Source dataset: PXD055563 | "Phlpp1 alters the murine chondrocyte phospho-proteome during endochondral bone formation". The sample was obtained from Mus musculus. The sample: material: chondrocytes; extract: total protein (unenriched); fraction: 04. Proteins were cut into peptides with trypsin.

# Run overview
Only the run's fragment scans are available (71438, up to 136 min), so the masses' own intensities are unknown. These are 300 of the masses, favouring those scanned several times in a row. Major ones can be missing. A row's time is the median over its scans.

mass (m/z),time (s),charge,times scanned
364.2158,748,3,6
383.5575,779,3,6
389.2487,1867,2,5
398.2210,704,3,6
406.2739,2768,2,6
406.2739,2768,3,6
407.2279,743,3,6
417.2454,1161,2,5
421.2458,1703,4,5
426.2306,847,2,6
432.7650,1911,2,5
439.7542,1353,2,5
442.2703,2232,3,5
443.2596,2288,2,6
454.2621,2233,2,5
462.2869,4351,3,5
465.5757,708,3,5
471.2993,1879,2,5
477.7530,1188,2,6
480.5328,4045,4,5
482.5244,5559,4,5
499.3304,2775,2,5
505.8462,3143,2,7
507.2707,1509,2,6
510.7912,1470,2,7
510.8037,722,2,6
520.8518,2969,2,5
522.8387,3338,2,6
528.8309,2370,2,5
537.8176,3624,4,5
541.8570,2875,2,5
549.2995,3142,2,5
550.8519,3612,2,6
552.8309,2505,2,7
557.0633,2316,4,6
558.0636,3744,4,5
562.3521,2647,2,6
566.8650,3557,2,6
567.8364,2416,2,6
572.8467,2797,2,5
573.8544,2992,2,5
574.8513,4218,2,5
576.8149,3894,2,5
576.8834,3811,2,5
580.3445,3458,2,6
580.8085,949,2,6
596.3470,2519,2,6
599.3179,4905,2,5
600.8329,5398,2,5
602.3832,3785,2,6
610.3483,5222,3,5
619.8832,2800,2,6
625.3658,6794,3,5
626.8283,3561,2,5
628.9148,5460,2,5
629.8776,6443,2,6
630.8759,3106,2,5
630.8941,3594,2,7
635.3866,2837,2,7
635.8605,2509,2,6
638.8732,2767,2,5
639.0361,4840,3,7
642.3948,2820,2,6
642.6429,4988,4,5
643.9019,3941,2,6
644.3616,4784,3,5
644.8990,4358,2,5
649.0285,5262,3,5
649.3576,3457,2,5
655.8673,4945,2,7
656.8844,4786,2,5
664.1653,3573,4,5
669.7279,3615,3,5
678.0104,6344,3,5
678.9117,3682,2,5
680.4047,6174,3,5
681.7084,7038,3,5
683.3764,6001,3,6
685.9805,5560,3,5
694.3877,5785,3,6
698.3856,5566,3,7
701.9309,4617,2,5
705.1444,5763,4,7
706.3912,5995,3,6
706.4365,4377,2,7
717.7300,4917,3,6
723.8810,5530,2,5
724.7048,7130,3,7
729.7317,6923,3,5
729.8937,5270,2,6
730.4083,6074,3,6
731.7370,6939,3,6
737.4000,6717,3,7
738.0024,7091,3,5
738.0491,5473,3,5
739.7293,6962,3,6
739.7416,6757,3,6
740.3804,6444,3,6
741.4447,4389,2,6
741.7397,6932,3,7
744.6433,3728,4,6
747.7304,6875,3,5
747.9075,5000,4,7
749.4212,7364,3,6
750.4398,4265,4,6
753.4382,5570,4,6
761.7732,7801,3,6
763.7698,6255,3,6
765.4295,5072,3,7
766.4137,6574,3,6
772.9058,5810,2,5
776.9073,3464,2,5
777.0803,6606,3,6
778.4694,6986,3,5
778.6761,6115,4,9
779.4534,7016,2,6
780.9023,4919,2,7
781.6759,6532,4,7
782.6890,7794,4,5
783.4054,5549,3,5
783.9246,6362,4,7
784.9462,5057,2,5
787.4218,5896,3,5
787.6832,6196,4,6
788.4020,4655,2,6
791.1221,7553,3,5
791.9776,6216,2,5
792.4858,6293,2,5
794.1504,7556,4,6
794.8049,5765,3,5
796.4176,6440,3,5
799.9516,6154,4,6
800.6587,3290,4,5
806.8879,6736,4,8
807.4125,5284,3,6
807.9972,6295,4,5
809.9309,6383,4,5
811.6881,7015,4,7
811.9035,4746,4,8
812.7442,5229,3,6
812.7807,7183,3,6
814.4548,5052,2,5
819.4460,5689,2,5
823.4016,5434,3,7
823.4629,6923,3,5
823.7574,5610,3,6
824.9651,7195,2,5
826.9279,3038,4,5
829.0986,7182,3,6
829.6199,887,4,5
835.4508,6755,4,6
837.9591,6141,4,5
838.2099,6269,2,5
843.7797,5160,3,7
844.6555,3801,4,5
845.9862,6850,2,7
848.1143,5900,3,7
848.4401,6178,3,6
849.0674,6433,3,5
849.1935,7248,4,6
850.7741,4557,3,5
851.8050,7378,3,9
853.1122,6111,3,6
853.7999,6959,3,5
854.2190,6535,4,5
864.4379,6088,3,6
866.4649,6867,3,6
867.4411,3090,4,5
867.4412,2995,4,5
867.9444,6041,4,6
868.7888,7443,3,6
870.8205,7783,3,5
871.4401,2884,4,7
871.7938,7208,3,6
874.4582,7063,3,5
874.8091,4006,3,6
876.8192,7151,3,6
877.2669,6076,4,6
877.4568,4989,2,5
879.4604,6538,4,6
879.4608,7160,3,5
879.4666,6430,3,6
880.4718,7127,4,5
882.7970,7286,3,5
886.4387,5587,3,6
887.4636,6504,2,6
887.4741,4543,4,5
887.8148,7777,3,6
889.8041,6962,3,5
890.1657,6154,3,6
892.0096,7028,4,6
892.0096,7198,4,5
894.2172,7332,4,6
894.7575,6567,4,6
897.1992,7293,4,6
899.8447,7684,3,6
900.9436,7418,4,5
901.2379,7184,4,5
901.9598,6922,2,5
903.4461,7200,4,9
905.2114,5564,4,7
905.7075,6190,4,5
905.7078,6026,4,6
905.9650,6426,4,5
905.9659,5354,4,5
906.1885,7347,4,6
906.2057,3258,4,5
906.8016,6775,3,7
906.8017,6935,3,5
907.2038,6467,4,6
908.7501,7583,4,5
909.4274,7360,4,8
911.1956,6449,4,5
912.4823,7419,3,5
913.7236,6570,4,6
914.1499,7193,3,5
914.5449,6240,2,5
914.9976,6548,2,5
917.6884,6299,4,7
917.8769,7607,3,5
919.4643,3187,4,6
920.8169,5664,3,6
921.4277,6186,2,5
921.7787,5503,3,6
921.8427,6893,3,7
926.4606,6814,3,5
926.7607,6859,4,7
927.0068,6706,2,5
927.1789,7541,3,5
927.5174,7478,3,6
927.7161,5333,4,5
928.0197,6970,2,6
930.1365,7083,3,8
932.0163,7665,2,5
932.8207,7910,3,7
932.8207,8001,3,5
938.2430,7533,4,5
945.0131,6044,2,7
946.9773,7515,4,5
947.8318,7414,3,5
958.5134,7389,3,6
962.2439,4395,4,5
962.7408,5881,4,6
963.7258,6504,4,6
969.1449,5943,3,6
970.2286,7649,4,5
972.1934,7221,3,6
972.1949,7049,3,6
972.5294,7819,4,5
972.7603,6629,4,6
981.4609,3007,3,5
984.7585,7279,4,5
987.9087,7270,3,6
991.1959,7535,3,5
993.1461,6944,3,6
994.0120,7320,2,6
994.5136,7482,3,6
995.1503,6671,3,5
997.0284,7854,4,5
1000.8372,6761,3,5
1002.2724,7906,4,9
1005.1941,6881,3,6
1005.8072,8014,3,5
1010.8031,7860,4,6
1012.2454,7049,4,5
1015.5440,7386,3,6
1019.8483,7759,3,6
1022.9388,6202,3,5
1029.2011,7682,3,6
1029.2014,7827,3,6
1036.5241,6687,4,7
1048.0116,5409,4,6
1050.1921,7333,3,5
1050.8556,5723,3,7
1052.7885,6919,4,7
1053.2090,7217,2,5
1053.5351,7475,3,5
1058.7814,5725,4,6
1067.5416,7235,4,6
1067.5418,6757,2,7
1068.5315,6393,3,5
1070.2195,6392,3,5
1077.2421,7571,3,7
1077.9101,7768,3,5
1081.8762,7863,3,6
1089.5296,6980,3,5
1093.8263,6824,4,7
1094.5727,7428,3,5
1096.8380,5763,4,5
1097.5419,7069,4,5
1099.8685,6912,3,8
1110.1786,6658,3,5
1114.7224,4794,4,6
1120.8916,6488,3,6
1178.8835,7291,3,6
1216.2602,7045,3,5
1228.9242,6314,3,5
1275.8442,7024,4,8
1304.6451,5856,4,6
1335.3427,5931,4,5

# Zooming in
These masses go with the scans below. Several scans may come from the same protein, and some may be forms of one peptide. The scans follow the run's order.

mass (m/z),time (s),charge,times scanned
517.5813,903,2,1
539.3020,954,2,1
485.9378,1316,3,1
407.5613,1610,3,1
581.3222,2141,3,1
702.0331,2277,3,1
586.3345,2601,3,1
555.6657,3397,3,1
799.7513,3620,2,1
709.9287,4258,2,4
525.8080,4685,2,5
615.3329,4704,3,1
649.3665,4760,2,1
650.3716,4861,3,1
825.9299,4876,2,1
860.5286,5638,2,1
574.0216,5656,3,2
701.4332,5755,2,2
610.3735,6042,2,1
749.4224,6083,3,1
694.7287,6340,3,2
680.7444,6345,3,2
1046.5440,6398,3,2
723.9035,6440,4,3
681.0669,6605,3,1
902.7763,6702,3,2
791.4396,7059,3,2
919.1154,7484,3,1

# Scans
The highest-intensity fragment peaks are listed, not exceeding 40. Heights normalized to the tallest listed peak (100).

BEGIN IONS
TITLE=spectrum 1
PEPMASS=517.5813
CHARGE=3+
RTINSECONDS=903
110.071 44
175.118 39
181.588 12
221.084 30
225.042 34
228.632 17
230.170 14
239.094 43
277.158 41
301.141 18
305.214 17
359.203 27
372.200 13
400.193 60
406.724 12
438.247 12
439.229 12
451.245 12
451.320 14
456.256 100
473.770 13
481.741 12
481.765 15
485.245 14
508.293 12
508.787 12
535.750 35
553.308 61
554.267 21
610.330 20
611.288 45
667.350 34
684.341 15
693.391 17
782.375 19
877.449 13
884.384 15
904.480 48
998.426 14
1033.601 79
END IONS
Interpretation: RGGEPGGTGDGGPPPSR
Reliability: almost certain, 99%
Protein: Segment polarity protein dishevelled homolog DVL-2 (Dvl2, Q60838)
Fragment annotation:
- 175.118: y1
- 228.632: y4 2+
- 277.158: y5 2+
- 359.203: y3
- 372.200: a4
- 400.193: b4
- 438.247: y4-H2O
- 439.229: y4-NH3
- 456.256: y4
- 553.308: y5
- 554.267: b6
- 610.330: y6
- 611.288: b7
- 667.350: y7
- 782.375: y8
- 884.384: b10
- 998.426: b12

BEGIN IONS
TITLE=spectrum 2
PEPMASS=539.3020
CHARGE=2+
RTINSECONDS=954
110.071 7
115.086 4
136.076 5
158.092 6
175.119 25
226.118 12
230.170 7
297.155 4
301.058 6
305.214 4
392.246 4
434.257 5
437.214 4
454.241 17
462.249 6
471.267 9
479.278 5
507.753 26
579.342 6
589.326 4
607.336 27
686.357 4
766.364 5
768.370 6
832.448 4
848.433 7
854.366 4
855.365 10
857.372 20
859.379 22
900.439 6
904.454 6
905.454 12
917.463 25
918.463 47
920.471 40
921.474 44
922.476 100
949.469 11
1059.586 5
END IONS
Interpretation: (tmtpro)-SSQQPAR
Reliability: almost certain, 98%
Protein: Neuronal acetylcholine receptor subunit alpha-6 (Chrna6, Q9R0W9)
Fragment annotation:
- 158.092: y1-NH3
- 175.119: y1
- 305.214: tag ion
- 392.246: b1
- 454.241: y4-NH3
- 471.267: y4
- 479.278: b2
- 579.342: a3
- 589.326: b3-H2O
- 607.336: b3
- 686.357: y6
- 832.448: b5

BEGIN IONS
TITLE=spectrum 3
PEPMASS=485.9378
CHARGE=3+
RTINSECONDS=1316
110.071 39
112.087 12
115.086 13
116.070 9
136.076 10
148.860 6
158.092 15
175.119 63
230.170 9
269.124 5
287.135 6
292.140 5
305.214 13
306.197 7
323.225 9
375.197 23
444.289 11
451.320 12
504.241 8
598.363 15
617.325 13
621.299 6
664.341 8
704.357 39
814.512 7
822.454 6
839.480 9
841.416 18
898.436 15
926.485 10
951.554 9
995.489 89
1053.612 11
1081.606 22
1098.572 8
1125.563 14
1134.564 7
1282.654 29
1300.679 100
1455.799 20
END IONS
Interpretation: (tmtpro)-RPGHSLEAER
Reliability: almost certain, 99%
Protein: Huntingtin-interacting protein 1-related protein (Hip1r, Q9JKY5)
Fragment annotation:
- 110.071: Imm-H
- 112.087: Imm-R-NH3
- 158.092: y1-NH3
- 175.119: y1
- 287.135: y2-NH3
- 292.140: internal PGH
- 305.214: tag ion
- 375.197: y3
- 504.241: y4
- 598.363: b3-NH3
- 617.325: y5
- 621.299: internal PGHSLE
- 704.357: y6
- 822.454: b5-NH3
- 839.480: b5
- 841.416: y7
- 898.436: y8
- 995.489: y9
- 1053.612: a7
- 1081.606: b7
- 1455.799: precursor

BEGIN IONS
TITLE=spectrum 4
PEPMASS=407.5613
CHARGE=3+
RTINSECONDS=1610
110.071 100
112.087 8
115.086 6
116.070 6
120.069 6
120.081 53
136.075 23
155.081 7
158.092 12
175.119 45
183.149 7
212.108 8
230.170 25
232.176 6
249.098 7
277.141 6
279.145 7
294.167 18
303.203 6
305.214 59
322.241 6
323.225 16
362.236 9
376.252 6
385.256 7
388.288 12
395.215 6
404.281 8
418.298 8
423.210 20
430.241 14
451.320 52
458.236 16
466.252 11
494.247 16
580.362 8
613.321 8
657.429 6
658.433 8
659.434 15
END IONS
Interpretation: RHEAFEK(tmtpro)
Reliability: almost certain, 98%
Protein: Spectrin beta chain, non-erythrocytic 1 (Sptbn1, Q62261) (or a close relative)
Fragment annotation:
- 110.071: Imm-H
- 112.087: Imm-R-NH3
- 120.081: Imm-F
- 212.108: b3 2+
- 277.141: b2-NH3
- 294.167: b2
- 305.214: tag ion
- 395.215: a3
- 423.210: b3
- 451.320: y1
- 466.252: a4
- 494.247: b4
- 580.362: y2

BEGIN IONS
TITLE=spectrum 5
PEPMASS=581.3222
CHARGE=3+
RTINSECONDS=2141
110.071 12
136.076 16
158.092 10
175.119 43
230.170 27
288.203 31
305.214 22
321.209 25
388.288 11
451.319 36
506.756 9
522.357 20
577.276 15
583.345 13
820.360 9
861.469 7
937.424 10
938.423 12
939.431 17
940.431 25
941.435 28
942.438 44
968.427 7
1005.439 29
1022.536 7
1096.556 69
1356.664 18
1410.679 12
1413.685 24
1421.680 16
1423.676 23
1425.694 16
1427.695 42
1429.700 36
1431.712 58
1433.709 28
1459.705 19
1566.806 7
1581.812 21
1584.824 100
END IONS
Interpretation: (tmtpro)-K(tmtpro)GQGGEC(cam)EIR
Reliability: almost certain, 99%
Protein: Kinesin-like protein KIFC1 (Kifc1, Q9QWT9)
Fragment annotation:
- 158.092: y1-NH3
- 175.119: y1
- 288.203: y2
- 305.214: tag ion
- 577.276: y4
- 583.345: b6 2+
- 820.360: y7
- 1005.439: y9

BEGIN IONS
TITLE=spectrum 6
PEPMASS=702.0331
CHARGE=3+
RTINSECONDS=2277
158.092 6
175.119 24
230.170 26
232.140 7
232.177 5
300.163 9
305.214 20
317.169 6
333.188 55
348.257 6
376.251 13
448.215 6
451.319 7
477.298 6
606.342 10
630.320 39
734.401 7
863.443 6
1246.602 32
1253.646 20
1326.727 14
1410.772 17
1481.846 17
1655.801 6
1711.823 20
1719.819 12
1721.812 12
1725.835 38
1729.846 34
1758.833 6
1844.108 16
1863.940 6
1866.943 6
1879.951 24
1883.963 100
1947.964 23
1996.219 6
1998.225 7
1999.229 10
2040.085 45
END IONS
Interpretation: (tmtpro)-ATEQEK(tmtpro)DVM(ox)DSAR
Reliability: almost certain, 99%
Protein: Proteasome adapter and scaffold protein ECM29 (Ecpas, Q6PDI5)
Fragment annotation:
- 158.092: y1-NH3
- 175.119: y1
- 305.214: tag ion
- 333.188: y3
- 348.257: a1
- 376.251: b1
- 448.215: y4
- 477.298: b2
- 606.342: b3
- 630.320: y6-CH4SO
- 734.401: b4
- 863.443: b5
- 1410.772: b7
- 1711.823: y12-NH3

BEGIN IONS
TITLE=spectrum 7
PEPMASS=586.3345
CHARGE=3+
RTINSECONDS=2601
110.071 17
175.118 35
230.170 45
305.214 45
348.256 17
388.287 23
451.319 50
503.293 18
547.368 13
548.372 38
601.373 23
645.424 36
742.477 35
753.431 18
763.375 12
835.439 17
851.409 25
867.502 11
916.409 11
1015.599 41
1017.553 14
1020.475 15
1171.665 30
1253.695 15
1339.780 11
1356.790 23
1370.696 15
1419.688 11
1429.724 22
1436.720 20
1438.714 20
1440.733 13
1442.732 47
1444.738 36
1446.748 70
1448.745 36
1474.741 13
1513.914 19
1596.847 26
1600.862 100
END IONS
Interpretation: (tmtpro)-K(tmtpro)QEMETQVR
Reliability: highly likely, 90%
Protein: Huntingtin-interacting protein 1-related protein (Hip1r, Q9JKY5)
Fragment annotation:
- 175.118: y1
- 305.214: tag ion
- 503.293: y4
- 763.375: y6
- 1020.475: y8

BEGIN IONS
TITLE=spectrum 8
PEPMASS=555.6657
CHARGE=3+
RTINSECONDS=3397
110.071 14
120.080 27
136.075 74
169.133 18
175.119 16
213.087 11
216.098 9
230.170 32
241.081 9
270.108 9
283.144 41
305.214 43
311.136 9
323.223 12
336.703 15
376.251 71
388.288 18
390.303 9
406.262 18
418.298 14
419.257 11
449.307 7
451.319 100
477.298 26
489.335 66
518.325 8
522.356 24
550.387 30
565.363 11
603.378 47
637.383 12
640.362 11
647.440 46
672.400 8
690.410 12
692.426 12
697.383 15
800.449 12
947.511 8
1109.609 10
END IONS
Interpretation: (tmtpro)-AINSQEAPVK(tmtpro)
Reliability: almost certain, 99%
Protein: Huntingtin-interacting protein 1-related protein (Hip1r, Q9JKY5)
Fragment annotation:
- 216.098: internal SQ
- 305.214: tag ion
- 376.251: b1
- 451.319: y1
- 489.335: b2
- 550.387: y2
- 603.378: b3
- 647.440: y3
- 672.400: b4-H2O
- 690.410: b4
- 947.511: b6

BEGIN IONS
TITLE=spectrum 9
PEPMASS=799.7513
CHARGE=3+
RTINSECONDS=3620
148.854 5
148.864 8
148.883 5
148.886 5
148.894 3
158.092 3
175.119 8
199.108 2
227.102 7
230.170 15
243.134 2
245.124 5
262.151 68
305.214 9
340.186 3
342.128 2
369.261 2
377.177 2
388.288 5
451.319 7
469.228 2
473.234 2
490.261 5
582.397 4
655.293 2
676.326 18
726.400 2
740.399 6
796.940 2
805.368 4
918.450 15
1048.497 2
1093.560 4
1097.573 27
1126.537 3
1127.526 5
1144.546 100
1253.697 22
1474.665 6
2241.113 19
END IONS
Interpretation: (tmtpro)-K(tmtpro)GEGGTDPELEGELDSR
Reliability: almost certain, 99%
Protein: Anaphase-promoting complex subunit 2 (Anapc2, Q8BZQ7)
Fragment annotation:
- 158.092: y1-NH3
- 175.119: y1
- 199.108: internal PE-CO
- 227.102: internal PE
- 243.134: internal EL
- 245.124: y2-NH3
- 262.151: y2
- 305.214: tag ion
- 340.186: internal PEL
- 342.128: internal DPE
- 369.261: b1 2+
- 377.177: y3
- 469.228: internal PELE
- 473.234: y4-NH3
- 490.261: y4
- 655.293: internal PELEGE
- 676.326: y6
- 740.399: b9 2+
- 796.940: b10 2+
- 805.368: y7
- 918.450: y8
- 1126.537: y10-H2O
- 1127.526: y10-NH3
- 1144.546: y10
- 1253.697: b7
- 1474.665: y14

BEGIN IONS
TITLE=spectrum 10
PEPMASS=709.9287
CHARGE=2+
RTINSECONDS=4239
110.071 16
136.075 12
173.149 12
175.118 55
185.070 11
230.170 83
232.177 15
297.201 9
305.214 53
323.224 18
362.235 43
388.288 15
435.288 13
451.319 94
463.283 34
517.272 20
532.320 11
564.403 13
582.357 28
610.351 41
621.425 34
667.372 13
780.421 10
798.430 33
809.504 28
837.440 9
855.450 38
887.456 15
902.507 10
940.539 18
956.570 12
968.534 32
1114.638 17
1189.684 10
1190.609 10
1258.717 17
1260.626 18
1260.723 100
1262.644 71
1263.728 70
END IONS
Interpretation: (tmtpro)-GTFTSGLK(tmtpro)
Reliability: almost certain, 99%
Protein: Succinate--CoA ligase [ADP-forming] subunit beta, mitochondrial (Sucla2, Q9Z2I9)
Fragment annotation:
- 305.214: tag ion
- 362.235: b1
- 435.288: a2
- 451.319: y1
- 463.283: b2
- 564.403: y2
- 582.357: a3
- 610.351: b3
- 621.425: y3
- 780.421: b5-H2O
- 798.430: b5
- 809.504: y5
- 837.440: b6-H2O
- 855.450: b6
- 940.539: a7
- 956.570: y6
- 968.534: b7

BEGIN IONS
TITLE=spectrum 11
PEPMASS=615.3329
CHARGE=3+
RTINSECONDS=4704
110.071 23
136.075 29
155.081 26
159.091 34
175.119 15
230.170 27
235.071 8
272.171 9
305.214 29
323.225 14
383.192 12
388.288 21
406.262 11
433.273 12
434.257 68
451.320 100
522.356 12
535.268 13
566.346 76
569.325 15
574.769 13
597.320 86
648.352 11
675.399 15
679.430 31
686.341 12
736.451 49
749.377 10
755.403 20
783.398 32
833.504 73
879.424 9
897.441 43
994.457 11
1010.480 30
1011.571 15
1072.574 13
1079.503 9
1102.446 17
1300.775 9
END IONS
Interpretation: (tmtpro)-EYWNNPGLDK(tmtpro)
Reliability: almost certain, 99%
Protein: Protein KRI1 homolog (Kri1, F6WIU1)
Fragment annotation:
- 136.075: Imm-Y
- 155.081: internal PG
- 159.091: Imm-W
- 305.214: tag ion
- 383.192: internal PGLD
- 406.262: a1
- 434.257: b1
- 451.320: y1
- 566.346: y2
- 569.325: a2
- 597.320: b2
- 679.430: y3
- 736.451: y4
- 755.403: a3
- 783.398: b3
- 833.504: y5
- 879.424: b4-H2O
- 897.441: b4
- 994.457: b5-NH3

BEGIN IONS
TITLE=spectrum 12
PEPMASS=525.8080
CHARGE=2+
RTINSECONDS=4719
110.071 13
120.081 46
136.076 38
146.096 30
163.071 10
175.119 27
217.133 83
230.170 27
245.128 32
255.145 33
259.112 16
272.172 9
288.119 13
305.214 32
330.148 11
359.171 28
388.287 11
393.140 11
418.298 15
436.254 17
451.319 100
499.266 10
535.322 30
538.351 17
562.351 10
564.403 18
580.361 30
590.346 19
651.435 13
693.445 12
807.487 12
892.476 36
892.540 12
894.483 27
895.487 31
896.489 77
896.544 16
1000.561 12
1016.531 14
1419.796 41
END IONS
Interpretation: no peptide assigned

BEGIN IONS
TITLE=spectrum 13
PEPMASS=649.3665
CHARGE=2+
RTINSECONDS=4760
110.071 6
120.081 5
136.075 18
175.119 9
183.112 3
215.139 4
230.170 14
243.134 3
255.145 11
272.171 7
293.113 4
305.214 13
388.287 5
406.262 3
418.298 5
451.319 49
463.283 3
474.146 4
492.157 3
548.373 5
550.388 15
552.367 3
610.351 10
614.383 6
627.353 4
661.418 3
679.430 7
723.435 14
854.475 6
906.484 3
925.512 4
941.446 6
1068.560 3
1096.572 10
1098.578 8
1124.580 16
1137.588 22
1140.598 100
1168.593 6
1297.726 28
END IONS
Interpretation: (tmtpro)-SAFLMATPR
Reliability: almost certain, 99%
Protein: 116 kDa U5 small nuclear ribonucleoprotein component (Eftud2, O08810)
Fragment annotation:
- 120.081: Imm-F
- 175.119: y1
- 255.145: y2-NH3
- 272.171: y2
- 305.214: tag ion
- 463.283: b2
- 610.351: b3
- 723.435: b4
- 854.475: b5
- 906.484: y8
- 925.512: b6
- 1297.726: precursor

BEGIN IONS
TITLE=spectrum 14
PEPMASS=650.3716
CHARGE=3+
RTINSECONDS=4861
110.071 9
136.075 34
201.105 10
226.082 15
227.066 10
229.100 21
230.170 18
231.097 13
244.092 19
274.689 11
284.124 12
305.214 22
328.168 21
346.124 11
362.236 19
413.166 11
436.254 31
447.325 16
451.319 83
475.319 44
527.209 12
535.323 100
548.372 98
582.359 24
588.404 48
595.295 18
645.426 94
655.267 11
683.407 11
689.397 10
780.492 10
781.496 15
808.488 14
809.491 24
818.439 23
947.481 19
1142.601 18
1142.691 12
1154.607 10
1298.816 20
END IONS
Interpretation: (tmtpro)-MVPGEENQLVPK(tmtpro)
Reliability: almost certain, 99%
Protein: Ubiquitin carboxyl-terminal hydrolase 47 (Usp47, Q8BY87)
Fragment annotation:
- 274.689: y2 2+
- 284.124: internal PGE
- 305.214: tag ion
- 413.166: internal PGEE
- 436.254: b1
- 451.319: y1
- 527.209: internal PGEEN
- 535.323: b2
- 548.372: y2
- 655.267: internal PGEENQ
- 689.397: b4
- 818.439: b5
- 947.481: b6

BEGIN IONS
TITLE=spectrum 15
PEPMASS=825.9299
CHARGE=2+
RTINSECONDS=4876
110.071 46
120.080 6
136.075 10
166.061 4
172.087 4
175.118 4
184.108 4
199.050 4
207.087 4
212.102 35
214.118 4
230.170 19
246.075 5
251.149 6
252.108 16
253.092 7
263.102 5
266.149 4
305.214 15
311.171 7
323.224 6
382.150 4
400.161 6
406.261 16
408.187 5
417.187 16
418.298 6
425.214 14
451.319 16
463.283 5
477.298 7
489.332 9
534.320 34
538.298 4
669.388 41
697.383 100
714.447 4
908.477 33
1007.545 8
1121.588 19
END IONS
Interpretation: (tmtpro)-TAGYPNVNIHNF
Reliability: almost certain, 99%
Protein: Spectrin beta chain, non-erythrocytic 1 (Sptbn1, Q62261)
Fragment annotation:
- 110.071: Imm-H
- 120.080: Imm-F
- 136.075: Imm-Y
- 184.108: internal PN-CO
- 212.102: internal PN
- 214.118: internal NV
- 251.149: internal IH
- 252.108: internal HN
- 263.102: y2-NH3
- 305.214: tag ion
- 311.171: internal PNV
- 400.161: y3-NH3
- 406.261: b1
- 417.187: y3
- 425.214: internal PNVN
- 477.298: b2
- 534.320: b3
- 538.298: internal PNVNI
- 669.388: a4
- 697.383: b4
- 908.477: b6
- 1007.545: b7
- 1121.588: b8

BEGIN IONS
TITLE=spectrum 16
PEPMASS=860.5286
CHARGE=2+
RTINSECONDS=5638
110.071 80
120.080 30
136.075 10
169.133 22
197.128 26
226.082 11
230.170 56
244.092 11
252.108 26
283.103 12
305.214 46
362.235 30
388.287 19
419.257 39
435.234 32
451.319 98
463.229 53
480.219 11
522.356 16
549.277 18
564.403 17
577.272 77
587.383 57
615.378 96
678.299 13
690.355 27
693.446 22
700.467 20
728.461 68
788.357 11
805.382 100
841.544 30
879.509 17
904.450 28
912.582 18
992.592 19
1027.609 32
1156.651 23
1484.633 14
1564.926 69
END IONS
Interpretation: (tmtpro)-GGPVILADEIK(tmtpro)
Reliability: almost certain, 99%
Protein: Arfaptin-1 (Arfip1, G5E8V9)
Fragment annotation:
- 305.214: tag ion
- 362.235: b1
- 419.257: b2
- 451.319: y1
- 564.403: y2
- 587.383: a4
- 615.378: b4
- 693.446: y3
- 700.467: a5
- 728.461: b5
- 841.544: b6
- 879.509: y5
- 912.582: b7
- 992.592: y6
- 1027.609: b8
- 1156.651: b9

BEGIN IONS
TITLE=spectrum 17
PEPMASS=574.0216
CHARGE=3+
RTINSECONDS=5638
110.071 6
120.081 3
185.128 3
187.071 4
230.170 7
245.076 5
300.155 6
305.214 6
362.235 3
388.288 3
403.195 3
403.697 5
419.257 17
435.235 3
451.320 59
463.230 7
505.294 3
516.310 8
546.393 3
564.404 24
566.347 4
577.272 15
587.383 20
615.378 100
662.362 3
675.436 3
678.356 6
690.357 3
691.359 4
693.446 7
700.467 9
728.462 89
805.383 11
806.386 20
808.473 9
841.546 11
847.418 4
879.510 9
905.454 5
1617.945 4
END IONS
The same neutral mass as scan 16, at another charge and at about the same time. Recurring here: that scan's b2, b4, b5, b6, y1, y2, y3 and y5.
Interpretation: (tmtpro)-GGPVILADEIK(tmtpro)
Reliability: almost certain, 99%
Protein: Arfaptin-1 (Arfip1, G5E8V9)
Fragment annotation:
- 185.128: internal LA
- 187.071: internal AD
- 245.076: internal DE
- 300.155: internal LAD
- 305.214: tag ion
- 362.235: b1
- 419.257: b2
- 451.320: y1
- 516.310: b3
- 546.393: y2-H2O
- 564.404: y2
- 587.383: a4
- 615.378: b4
- 675.436: y3-H2O
- 693.446: y3
- 700.467: a5
- 728.462: b5
- 808.473: y4
- 841.546: b6
- 879.510: y5

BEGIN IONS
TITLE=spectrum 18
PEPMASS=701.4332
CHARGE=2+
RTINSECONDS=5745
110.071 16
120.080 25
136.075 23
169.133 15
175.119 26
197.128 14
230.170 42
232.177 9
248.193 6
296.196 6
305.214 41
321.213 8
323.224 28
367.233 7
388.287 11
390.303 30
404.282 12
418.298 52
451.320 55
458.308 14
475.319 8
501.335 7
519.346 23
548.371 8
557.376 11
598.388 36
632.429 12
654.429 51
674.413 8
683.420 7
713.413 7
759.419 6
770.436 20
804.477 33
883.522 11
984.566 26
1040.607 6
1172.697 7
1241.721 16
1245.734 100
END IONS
Interpretation: (tmtpro)-ITLGDFK(tmtpro)
Reliability: almost certain, 99%
Protein: Segment polarity protein dishevelled homolog DVL-2 (Dvl2, Q60838)
Fragment annotation:
- 120.080: Imm-F
- 305.214: tag ion
- 390.303: a1
- 418.298: b1
- 451.320: y1
- 501.335: b2-H2O
- 519.346: b2
- 598.388: y2
- 632.429: b3
- 713.413: y3
- 770.436: y4
- 804.477: b5
- 883.522: y5
- 984.566: y6

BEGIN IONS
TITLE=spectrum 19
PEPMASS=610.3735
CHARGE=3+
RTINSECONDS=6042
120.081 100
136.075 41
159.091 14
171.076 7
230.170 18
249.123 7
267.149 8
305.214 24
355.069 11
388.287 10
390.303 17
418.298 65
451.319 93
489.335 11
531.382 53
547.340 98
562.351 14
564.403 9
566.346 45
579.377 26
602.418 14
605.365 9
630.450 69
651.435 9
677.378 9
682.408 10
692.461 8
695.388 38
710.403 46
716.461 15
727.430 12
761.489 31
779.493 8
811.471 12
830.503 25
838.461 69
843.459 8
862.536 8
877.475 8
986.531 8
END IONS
Interpretation: (tmtpro)-LLVMTSTSLQK(tmtpro)
Reliability: almost certain, 99%
Protein: Huntingtin-interacting protein 1-related protein (Hip1r, Q9JKY5)
Fragment annotation:
- 305.214: tag ion
- 390.303: a1
- 418.298: b1
- 451.319: y1
- 531.382: b2
- 562.351: y2-NH3
- 579.377: y2
- 630.450: b3
- 692.461: y3
- 761.489: b4
- 779.493: y4
- 862.536: b5

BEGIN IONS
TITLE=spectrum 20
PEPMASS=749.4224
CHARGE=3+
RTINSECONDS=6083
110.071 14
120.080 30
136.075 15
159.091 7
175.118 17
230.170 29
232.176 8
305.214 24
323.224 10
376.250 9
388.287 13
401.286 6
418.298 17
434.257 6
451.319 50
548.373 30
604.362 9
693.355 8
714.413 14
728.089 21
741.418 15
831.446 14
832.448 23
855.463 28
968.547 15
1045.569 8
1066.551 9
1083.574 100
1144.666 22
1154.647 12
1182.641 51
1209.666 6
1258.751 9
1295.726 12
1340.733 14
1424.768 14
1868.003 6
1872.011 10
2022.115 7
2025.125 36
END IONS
Interpretation: (tmtpro)-AMEGIFM(ox)K(tmtpro)PSELLR
Reliability: highly likely, 85%
Other possibilities: something else (less likely, 15%)
Protein: Stromal cell-derived factor 2 (Sdf2, Q9DCT5)
Fragment annotation:
- 120.080: Imm-F
- 175.118: y1
- 305.214: tag ion
- 376.250: b1
- 401.286: y3
- 693.355: b4
- 714.413: y6
- 728.089: precursor-CH4SO 3+

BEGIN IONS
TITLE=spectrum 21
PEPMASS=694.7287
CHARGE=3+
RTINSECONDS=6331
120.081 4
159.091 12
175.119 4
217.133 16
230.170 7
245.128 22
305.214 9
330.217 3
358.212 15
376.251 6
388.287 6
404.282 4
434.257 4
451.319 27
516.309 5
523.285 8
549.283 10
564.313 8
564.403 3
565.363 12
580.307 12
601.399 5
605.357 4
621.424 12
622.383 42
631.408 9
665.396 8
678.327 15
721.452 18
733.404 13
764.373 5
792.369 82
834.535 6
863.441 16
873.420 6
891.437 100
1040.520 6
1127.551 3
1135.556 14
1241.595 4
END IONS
Interpretation: (tmtpro)-EDENVPFLLVGNK(tmtpro)
Reliability: almost certain, 99%
Protein: Ras-related protein Ral-A (Rala, P63321)
Fragment annotation:
- 120.081: Imm-F
- 217.133: internal PF-CO
- 245.128: internal PF
- 305.214: tag ion
- 358.212: internal PFL
- 434.257: b1
- 451.319: y1
- 549.283: b2
- 565.363: y2
- 605.357: y3-NH3
- 622.383: y3
- 678.327: b3
- 721.452: y4
- 764.373: a4
- 792.369: b4
- 834.535: y5
- 863.441: a5
- 873.420: b5-H2O
- 891.437: b5
- 1135.556: b7

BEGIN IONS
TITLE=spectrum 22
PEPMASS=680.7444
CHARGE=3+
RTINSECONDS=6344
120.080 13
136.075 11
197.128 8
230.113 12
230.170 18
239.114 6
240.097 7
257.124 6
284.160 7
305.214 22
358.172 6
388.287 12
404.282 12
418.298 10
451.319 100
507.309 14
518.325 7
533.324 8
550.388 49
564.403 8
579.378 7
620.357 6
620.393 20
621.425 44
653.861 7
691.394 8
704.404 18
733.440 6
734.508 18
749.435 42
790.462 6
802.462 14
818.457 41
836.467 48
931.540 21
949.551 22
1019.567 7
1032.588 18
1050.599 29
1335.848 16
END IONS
Interpretation: (tmtpro)-TTLESLTQQLAVK(tmtpro)
Reliability: almost certain, 99%
Protein: SRY (sex determining region Y)-box 5 (Sox5, B2KFM9)
Fragment annotation:
- 230.113: internal TQ
- 257.124: internal QQ
- 305.214: tag ion
- 358.172: internal TQQ
- 451.319: y1
- 507.309: b2
- 550.388: y2
- 620.393: b3
- 621.425: y3
- 734.508: y4
- 749.435: b4
- 818.457: b5-H2O
- 836.467: b5
- 931.540: b6-H2O
- 949.551: b6
- 1032.588: b7-H2O
- 1050.599: b7

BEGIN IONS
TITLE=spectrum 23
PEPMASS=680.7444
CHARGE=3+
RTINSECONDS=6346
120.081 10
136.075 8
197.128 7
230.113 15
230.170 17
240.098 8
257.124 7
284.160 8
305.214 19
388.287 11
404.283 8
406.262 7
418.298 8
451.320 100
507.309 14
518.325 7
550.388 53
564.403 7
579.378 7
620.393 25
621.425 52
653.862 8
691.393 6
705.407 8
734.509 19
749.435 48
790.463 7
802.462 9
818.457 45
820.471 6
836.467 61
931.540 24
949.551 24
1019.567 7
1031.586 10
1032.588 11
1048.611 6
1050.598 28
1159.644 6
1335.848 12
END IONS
Same precursor as scan 22 and at about the same time. The peaks in common include scan 22's b4, b5, b6, b7, y1, y2, y3 and y4.
Interpretation: (tmtpro)-TTLESLTQQLAVK(tmtpro)
Reliability: almost certain, 99%
Protein: SRY (sex determining region Y)-box 5 (Sox5, B2KFM9)
Fragment annotation:
- 230.113: internal TQ
- 257.124: internal QQ
- 305.214: tag ion
- 406.262: b1
- 451.320: y1
- 507.309: b2
- 550.388: y2
- 620.393: b3
- 621.425: y3
- 734.509: y4
- 749.435: b4
- 818.457: b5-H2O
- 836.467: b5
- 931.540: b6-H2O
- 949.551: b6
- 1032.588: b7-H2O
- 1050.598: b7

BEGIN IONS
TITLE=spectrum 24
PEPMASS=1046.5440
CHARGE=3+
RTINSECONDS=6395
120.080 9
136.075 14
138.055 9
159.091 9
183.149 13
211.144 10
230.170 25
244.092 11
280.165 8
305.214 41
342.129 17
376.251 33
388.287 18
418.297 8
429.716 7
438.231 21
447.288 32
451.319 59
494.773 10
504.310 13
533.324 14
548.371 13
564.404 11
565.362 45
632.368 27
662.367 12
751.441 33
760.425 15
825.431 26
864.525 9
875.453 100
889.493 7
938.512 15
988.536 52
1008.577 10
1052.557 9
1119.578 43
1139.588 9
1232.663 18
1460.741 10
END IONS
Interpretation: (tmtpro)-AAGQQDLMINNPLSQDEGSLWNK(tmtpro)
Reliability: almost certain, 99%
Protein: TBC1 domain family member 5 (Tbc1d5, Q80XQ2)
Fragment annotation:
- 159.091: Imm-W
- 183.149: internal PL-CO
- 211.144: internal PL
- 244.092: internal QD
- 305.214: tag ion
- 376.251: b1
- 447.288: b2
- 451.319: y1
- 504.310: b3
- 565.362: y2
- 632.368: b4
- 751.441: y3
- 760.425: b5
- 864.525: y4
- 875.453: b6
- 988.536: b7
- 1008.577: y6
- 1119.578: b8
- 1232.663: b9
- 1460.741: b11

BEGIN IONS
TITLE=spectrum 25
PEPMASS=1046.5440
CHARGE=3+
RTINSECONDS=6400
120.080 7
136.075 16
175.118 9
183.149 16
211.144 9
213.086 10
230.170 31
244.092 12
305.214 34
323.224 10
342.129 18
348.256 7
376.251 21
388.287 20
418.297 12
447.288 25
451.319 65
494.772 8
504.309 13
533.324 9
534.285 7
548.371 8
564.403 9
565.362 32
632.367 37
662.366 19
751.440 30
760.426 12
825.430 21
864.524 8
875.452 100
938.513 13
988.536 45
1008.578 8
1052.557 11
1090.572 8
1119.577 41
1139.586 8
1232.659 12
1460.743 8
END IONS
Same precursor as scan 24 and at about the same time. The peaks in common include that scan's b8, b9, b11, y1, y2, y3, y4 and y6.
Interpretation: (tmtpro)-AAGQQDLMINNPLSQDEGSLWNK(tmtpro)
Reliability: almost certain, 99%
Protein: TBC1 domain family member 5 (Tbc1d5, Q80XQ2)
Fragment annotation:
- 183.149: internal PL-CO
- 211.144: internal PL
- 244.092: internal QD
- 305.214: tag ion
- 348.256: a1
- 376.251: b1
- 447.288: b2
- 451.319: y1
- 504.309: b3
- 565.362: y2
- 632.367: b4
- 751.440: y3
- 760.426: b5
- 864.524: y4
- 875.452: b6
- 988.536: b7
- 1008.578: y6
- 1119.577: b8
- 1232.659: b9
- 1460.743: b11

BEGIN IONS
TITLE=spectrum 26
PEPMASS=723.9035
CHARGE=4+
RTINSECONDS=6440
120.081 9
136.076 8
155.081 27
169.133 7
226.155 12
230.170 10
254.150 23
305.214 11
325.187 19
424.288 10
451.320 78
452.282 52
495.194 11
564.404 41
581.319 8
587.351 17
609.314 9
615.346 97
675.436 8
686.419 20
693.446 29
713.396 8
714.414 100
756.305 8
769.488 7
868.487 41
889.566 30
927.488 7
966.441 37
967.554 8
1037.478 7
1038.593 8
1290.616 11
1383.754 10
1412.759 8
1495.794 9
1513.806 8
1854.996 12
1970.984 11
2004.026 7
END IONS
Interpretation: (tmtpro)-FYVPGVAPINFHQNDPVEIK(tmtpro)
Reliability: almost certain, 99%
Protein: Transmembrane 9 superfamily member 4 (Tm9sf4, Q8BH24)
Fragment annotation:
- 120.081: Imm-F
- 136.076: Imm-Y
- 155.081: internal PG
- 254.150: internal VPG
- 305.214: tag ion
- 325.187: internal PIN
- 424.288: a1
- 451.320: y1
- 452.282: b1
- 495.194: internal HQND
- 564.404: y2
- 587.351: a2
- 609.314: internal PINFH
- 615.346: b2
- 675.436: y3-H2O
- 686.419: a3
- 693.446: y3
- 714.414: b3
- 868.487: b5
- 889.566: y5
- 967.554: b6
- 1038.593: b7
- 1383.754: y9
- 1513.806: y10-NH3
- 1854.996: y13
- 2004.026: b15

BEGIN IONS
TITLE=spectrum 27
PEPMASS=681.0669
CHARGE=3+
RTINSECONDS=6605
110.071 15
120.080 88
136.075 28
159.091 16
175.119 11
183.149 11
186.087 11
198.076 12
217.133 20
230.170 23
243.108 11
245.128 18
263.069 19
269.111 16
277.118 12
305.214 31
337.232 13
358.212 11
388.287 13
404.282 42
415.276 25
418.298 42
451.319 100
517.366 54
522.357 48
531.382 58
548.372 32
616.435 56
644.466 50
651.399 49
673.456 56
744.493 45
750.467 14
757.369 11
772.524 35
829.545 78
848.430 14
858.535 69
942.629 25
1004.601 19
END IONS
Interpretation: (tmtpro)-LLLQGLM(ox)DSVEAK(tmtpro)
Reliability: almost certain, 99%
Protein: Proteasome adapter and scaffold protein ECM29 (Ecpas, Q6PDI5)
Fragment annotation:
- 305.214: tag ion
- 418.298: b1
- 451.319: y1
- 522.357: y2
- 531.382: b2
- 644.466: b3
- 651.399: y3
- 750.467: y4
- 772.524: b4
- 829.545: b5
- 942.629: b6

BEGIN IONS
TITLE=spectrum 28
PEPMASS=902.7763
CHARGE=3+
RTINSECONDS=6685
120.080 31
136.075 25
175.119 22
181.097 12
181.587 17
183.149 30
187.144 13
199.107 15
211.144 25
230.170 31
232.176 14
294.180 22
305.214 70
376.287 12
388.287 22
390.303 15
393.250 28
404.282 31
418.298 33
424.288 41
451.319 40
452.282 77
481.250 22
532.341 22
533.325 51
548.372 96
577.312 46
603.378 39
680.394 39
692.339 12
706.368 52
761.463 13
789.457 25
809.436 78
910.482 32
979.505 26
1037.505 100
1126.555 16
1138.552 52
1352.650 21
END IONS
Interpretation: (tmtpro)-VEFETSEEVDVTPTFDTMGLR
Reliability: almost certain, 99%
Protein: Eukaryotic initiation factor 4A-III (Eif4a3, Q91VC3)
Fragment annotation:
- 120.080: Imm-F
- 175.119: y1
- 181.097: internal TP-H2O
- 199.107: internal TP
- 305.214: tag ion
- 376.287: a1
- 404.282: b1
- 533.325: b2
- 577.312: y5
- 680.394: b3
- 692.339: y6
- 809.436: b4
- 910.482: b5
- 979.505: b6-H2O
- 1037.505: y9
- 1126.555: b7
- 1138.552: y10
- 1352.650: y12

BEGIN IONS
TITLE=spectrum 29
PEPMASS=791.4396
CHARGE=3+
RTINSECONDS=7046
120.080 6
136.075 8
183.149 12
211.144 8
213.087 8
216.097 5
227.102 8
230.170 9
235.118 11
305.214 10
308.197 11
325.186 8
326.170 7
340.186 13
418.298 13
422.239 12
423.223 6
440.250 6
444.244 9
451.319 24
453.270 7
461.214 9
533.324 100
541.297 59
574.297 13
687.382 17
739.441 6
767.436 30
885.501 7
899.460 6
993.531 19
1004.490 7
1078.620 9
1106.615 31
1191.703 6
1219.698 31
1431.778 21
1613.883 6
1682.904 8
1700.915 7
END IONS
Interpretation: (tmtpro)-LDPHPELLPDLSSLPPINT
Reliability: almost certain, 99%
Protein: Histone-lysine N-methyltransferase EHMT2 (Ehmt2, Q9Z148)
Fragment annotation:
- 183.149: internal LP-CO
- 211.144: internal LP
- 213.087: internal DP
- 216.097: y2-H2O
- 227.102: internal PE
- 235.118: internal PH
- 305.214: tag ion
- 308.197: internal LPP
- 325.186: internal PIN
- 326.170: internal LPD
- 340.186: internal PEL
- 418.298: b1
- 422.239: internal PPIN
- 444.244: y4
- 453.270: internal PELL
- 461.214: internal PHPE
- 533.324: b2
- 541.297: y5
- 574.297: internal PHPEL
- 687.382: internal PHPELL
- 739.441: a4
- 767.436: b4
- 993.531: b6
- 1078.620: a7
- 1106.615: b7
- 1191.703: a8
- 1219.698: b8
- 1431.778: b10
- 1613.883: b12-H2O
- 1700.915: b13-H2O

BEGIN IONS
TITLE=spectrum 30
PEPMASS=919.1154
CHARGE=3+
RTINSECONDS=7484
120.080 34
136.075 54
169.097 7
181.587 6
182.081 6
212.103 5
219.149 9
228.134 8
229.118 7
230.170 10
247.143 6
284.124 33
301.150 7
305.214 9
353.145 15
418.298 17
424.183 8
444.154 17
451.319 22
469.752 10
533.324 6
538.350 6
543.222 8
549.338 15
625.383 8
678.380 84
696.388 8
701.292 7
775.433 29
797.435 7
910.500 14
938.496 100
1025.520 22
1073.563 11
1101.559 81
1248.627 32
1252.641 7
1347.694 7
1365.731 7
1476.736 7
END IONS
Interpretation: (tmtpro)-LMEPYYFVEVQAPADC(cam)VSAVY
Reliability: almost certain, 99%
Protein: 116 kDa U5 small nuclear ribonucleoprotein component (Eftud2, O08810)
Fragment annotation:
- 120.080: Imm-F
- 136.075: Imm-Y
- 169.097: internal AP
- 182.081: y1
- 219.149: internal FV-CO
- 228.134: internal VQ
- 229.118: internal VE
- 247.143: internal FV
- 284.124: internal PAD
- 305.214: tag ion
- 418.298: b1
- 424.183: internal PYY
- 444.154: internal PADC(cam)
- 543.222: internal PADC(cam)V
- 549.338: b2
- 678.380: b3
- 775.433: b4
- 910.500: a5
- 938.496: b5
- 1073.563: a6
- 1101.559: b6
- 1248.627: b7
- 1347.694: b8
- 1476.736: b9

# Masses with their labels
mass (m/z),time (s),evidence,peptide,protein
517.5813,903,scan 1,RGGEPGGTGDGGPPPSR,Dvl2
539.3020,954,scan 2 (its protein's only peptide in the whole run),(tmtpro)-SSQQPAR,Chrna6 (rests on one peptide)
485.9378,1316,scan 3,(tmtpro)-RPGHSLEAER,Hip1r
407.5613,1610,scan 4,RHEAFEK(tmtpro),Sptbn1 (or a close relative)
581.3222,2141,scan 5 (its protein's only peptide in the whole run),(tmtpro)-K(tmtpro)GQGGEC(cam)EIR,Kifc1 (rests on one peptide)
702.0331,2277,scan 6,(tmtpro)-ATEQEK(tmtpro)DVM(ox)DSAR,Ecpas
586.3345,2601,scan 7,(tmtpro)-K(tmtpro)QEMETQVR,Hip1r
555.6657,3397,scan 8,(tmtpro)-AINSQEAPVK(tmtpro),Hip1r
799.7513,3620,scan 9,(tmtpro)-K(tmtpro)GEGGTDPELEGELDSR,Anapc2
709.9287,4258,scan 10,(tmtpro)-GTFTSGLK(tmtpro),Sucla2
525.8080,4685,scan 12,unknown,-
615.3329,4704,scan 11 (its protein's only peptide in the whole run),(tmtpro)-EYWNNPGLDK(tmtpro),Kri1 (rests on one peptide)
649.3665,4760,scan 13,(tmtpro)-SAFLMATPR,Eftud2
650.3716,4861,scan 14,(tmtpro)-MVPGEENQLVPK(tmtpro),Usp47
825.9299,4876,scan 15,(tmtpro)-TAGYPNVNIHNF,Sptbn1
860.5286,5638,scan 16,(tmtpro)-GGPVILADEIK(tmtpro),Arfip1
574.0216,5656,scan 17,(tmtpro)-GGPVILADEIK(tmtpro),Arfip1
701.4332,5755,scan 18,(tmtpro)-ITLGDFK(tmtpro),Dvl2
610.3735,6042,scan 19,(tmtpro)-LLVMTSTSLQK(tmtpro),Hip1r
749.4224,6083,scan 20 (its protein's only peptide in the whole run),(tmtpro)-AMEGIFM(ox)K(tmtpro)PSELLR,Sdf2 (rests on one peptide)
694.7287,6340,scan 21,(tmtpro)-EDENVPFLLVGNK(tmtpro),Rala
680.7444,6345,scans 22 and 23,(tmtpro)-TTLESLTQQLAVK(tmtpro),Sox5
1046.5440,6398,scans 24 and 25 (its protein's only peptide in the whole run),(tmtpro)-AAGQQDLMINNPLSQDEGSLWNK(tmtpro),Tbc1d5 (rests on one peptide)
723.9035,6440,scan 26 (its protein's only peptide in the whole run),(tmtpro)-FYVPGVAPINFHQNDPVEIK(tmtpro),Tm9sf4 (rests on one peptide)
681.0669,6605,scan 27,(tmtpro)-LLLQGLM(ox)DSVEAK(tmtpro),Ecpas
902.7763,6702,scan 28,(tmtpro)-VEFETSEEVDVTPTFDTMGLR,Eif4a3
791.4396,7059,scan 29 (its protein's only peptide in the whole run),(tmtpro)-LDPHPELLPDLSSLPPINT,Ehmt2 (rests on one peptide)
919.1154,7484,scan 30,(tmtpro)-LMEPYYFVEVQAPADC(cam)VSAVY,Eftud2

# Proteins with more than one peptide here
- Scans 1 and 18: 2 peptides of Segment polarity protein dishevelled homolog DVL-2 (Dvl2, Q60838). These scans cover residues 38-44 and 633-649 of its 736 residues.
- Scans 3, 7, 8 and 19: 4 peptides of Huntingtin-interacting protein 1-related protein (Hip1r, Q9JKY5). These scans cover residues 15-24, 38-47, 836-846 and 978-986 of its 1068 residues.
- Scans 4 and 15: 2 peptides of Spectrin beta chain, non-erythrocytic 1 (Sptbn1, Q62261). These scans cover residues 187-198 and 2058-2064 of its 2363 residues. 1 of the peptides could also come from a close relative.
- Scans 6 and 27: 2 peptides of Proteasome adapter and scaffold protein ECM29 (Ecpas, Q6PDI5). These scans cover residues 875-887 and 1314-1326 of its 1840 residues.
- Scans 13 and 30: 2 peptides of 116 kDa U5 small nuclear ribonucleoprotein component (Eftud2, O08810). These scans cover residues 817-846 of its 971 residues.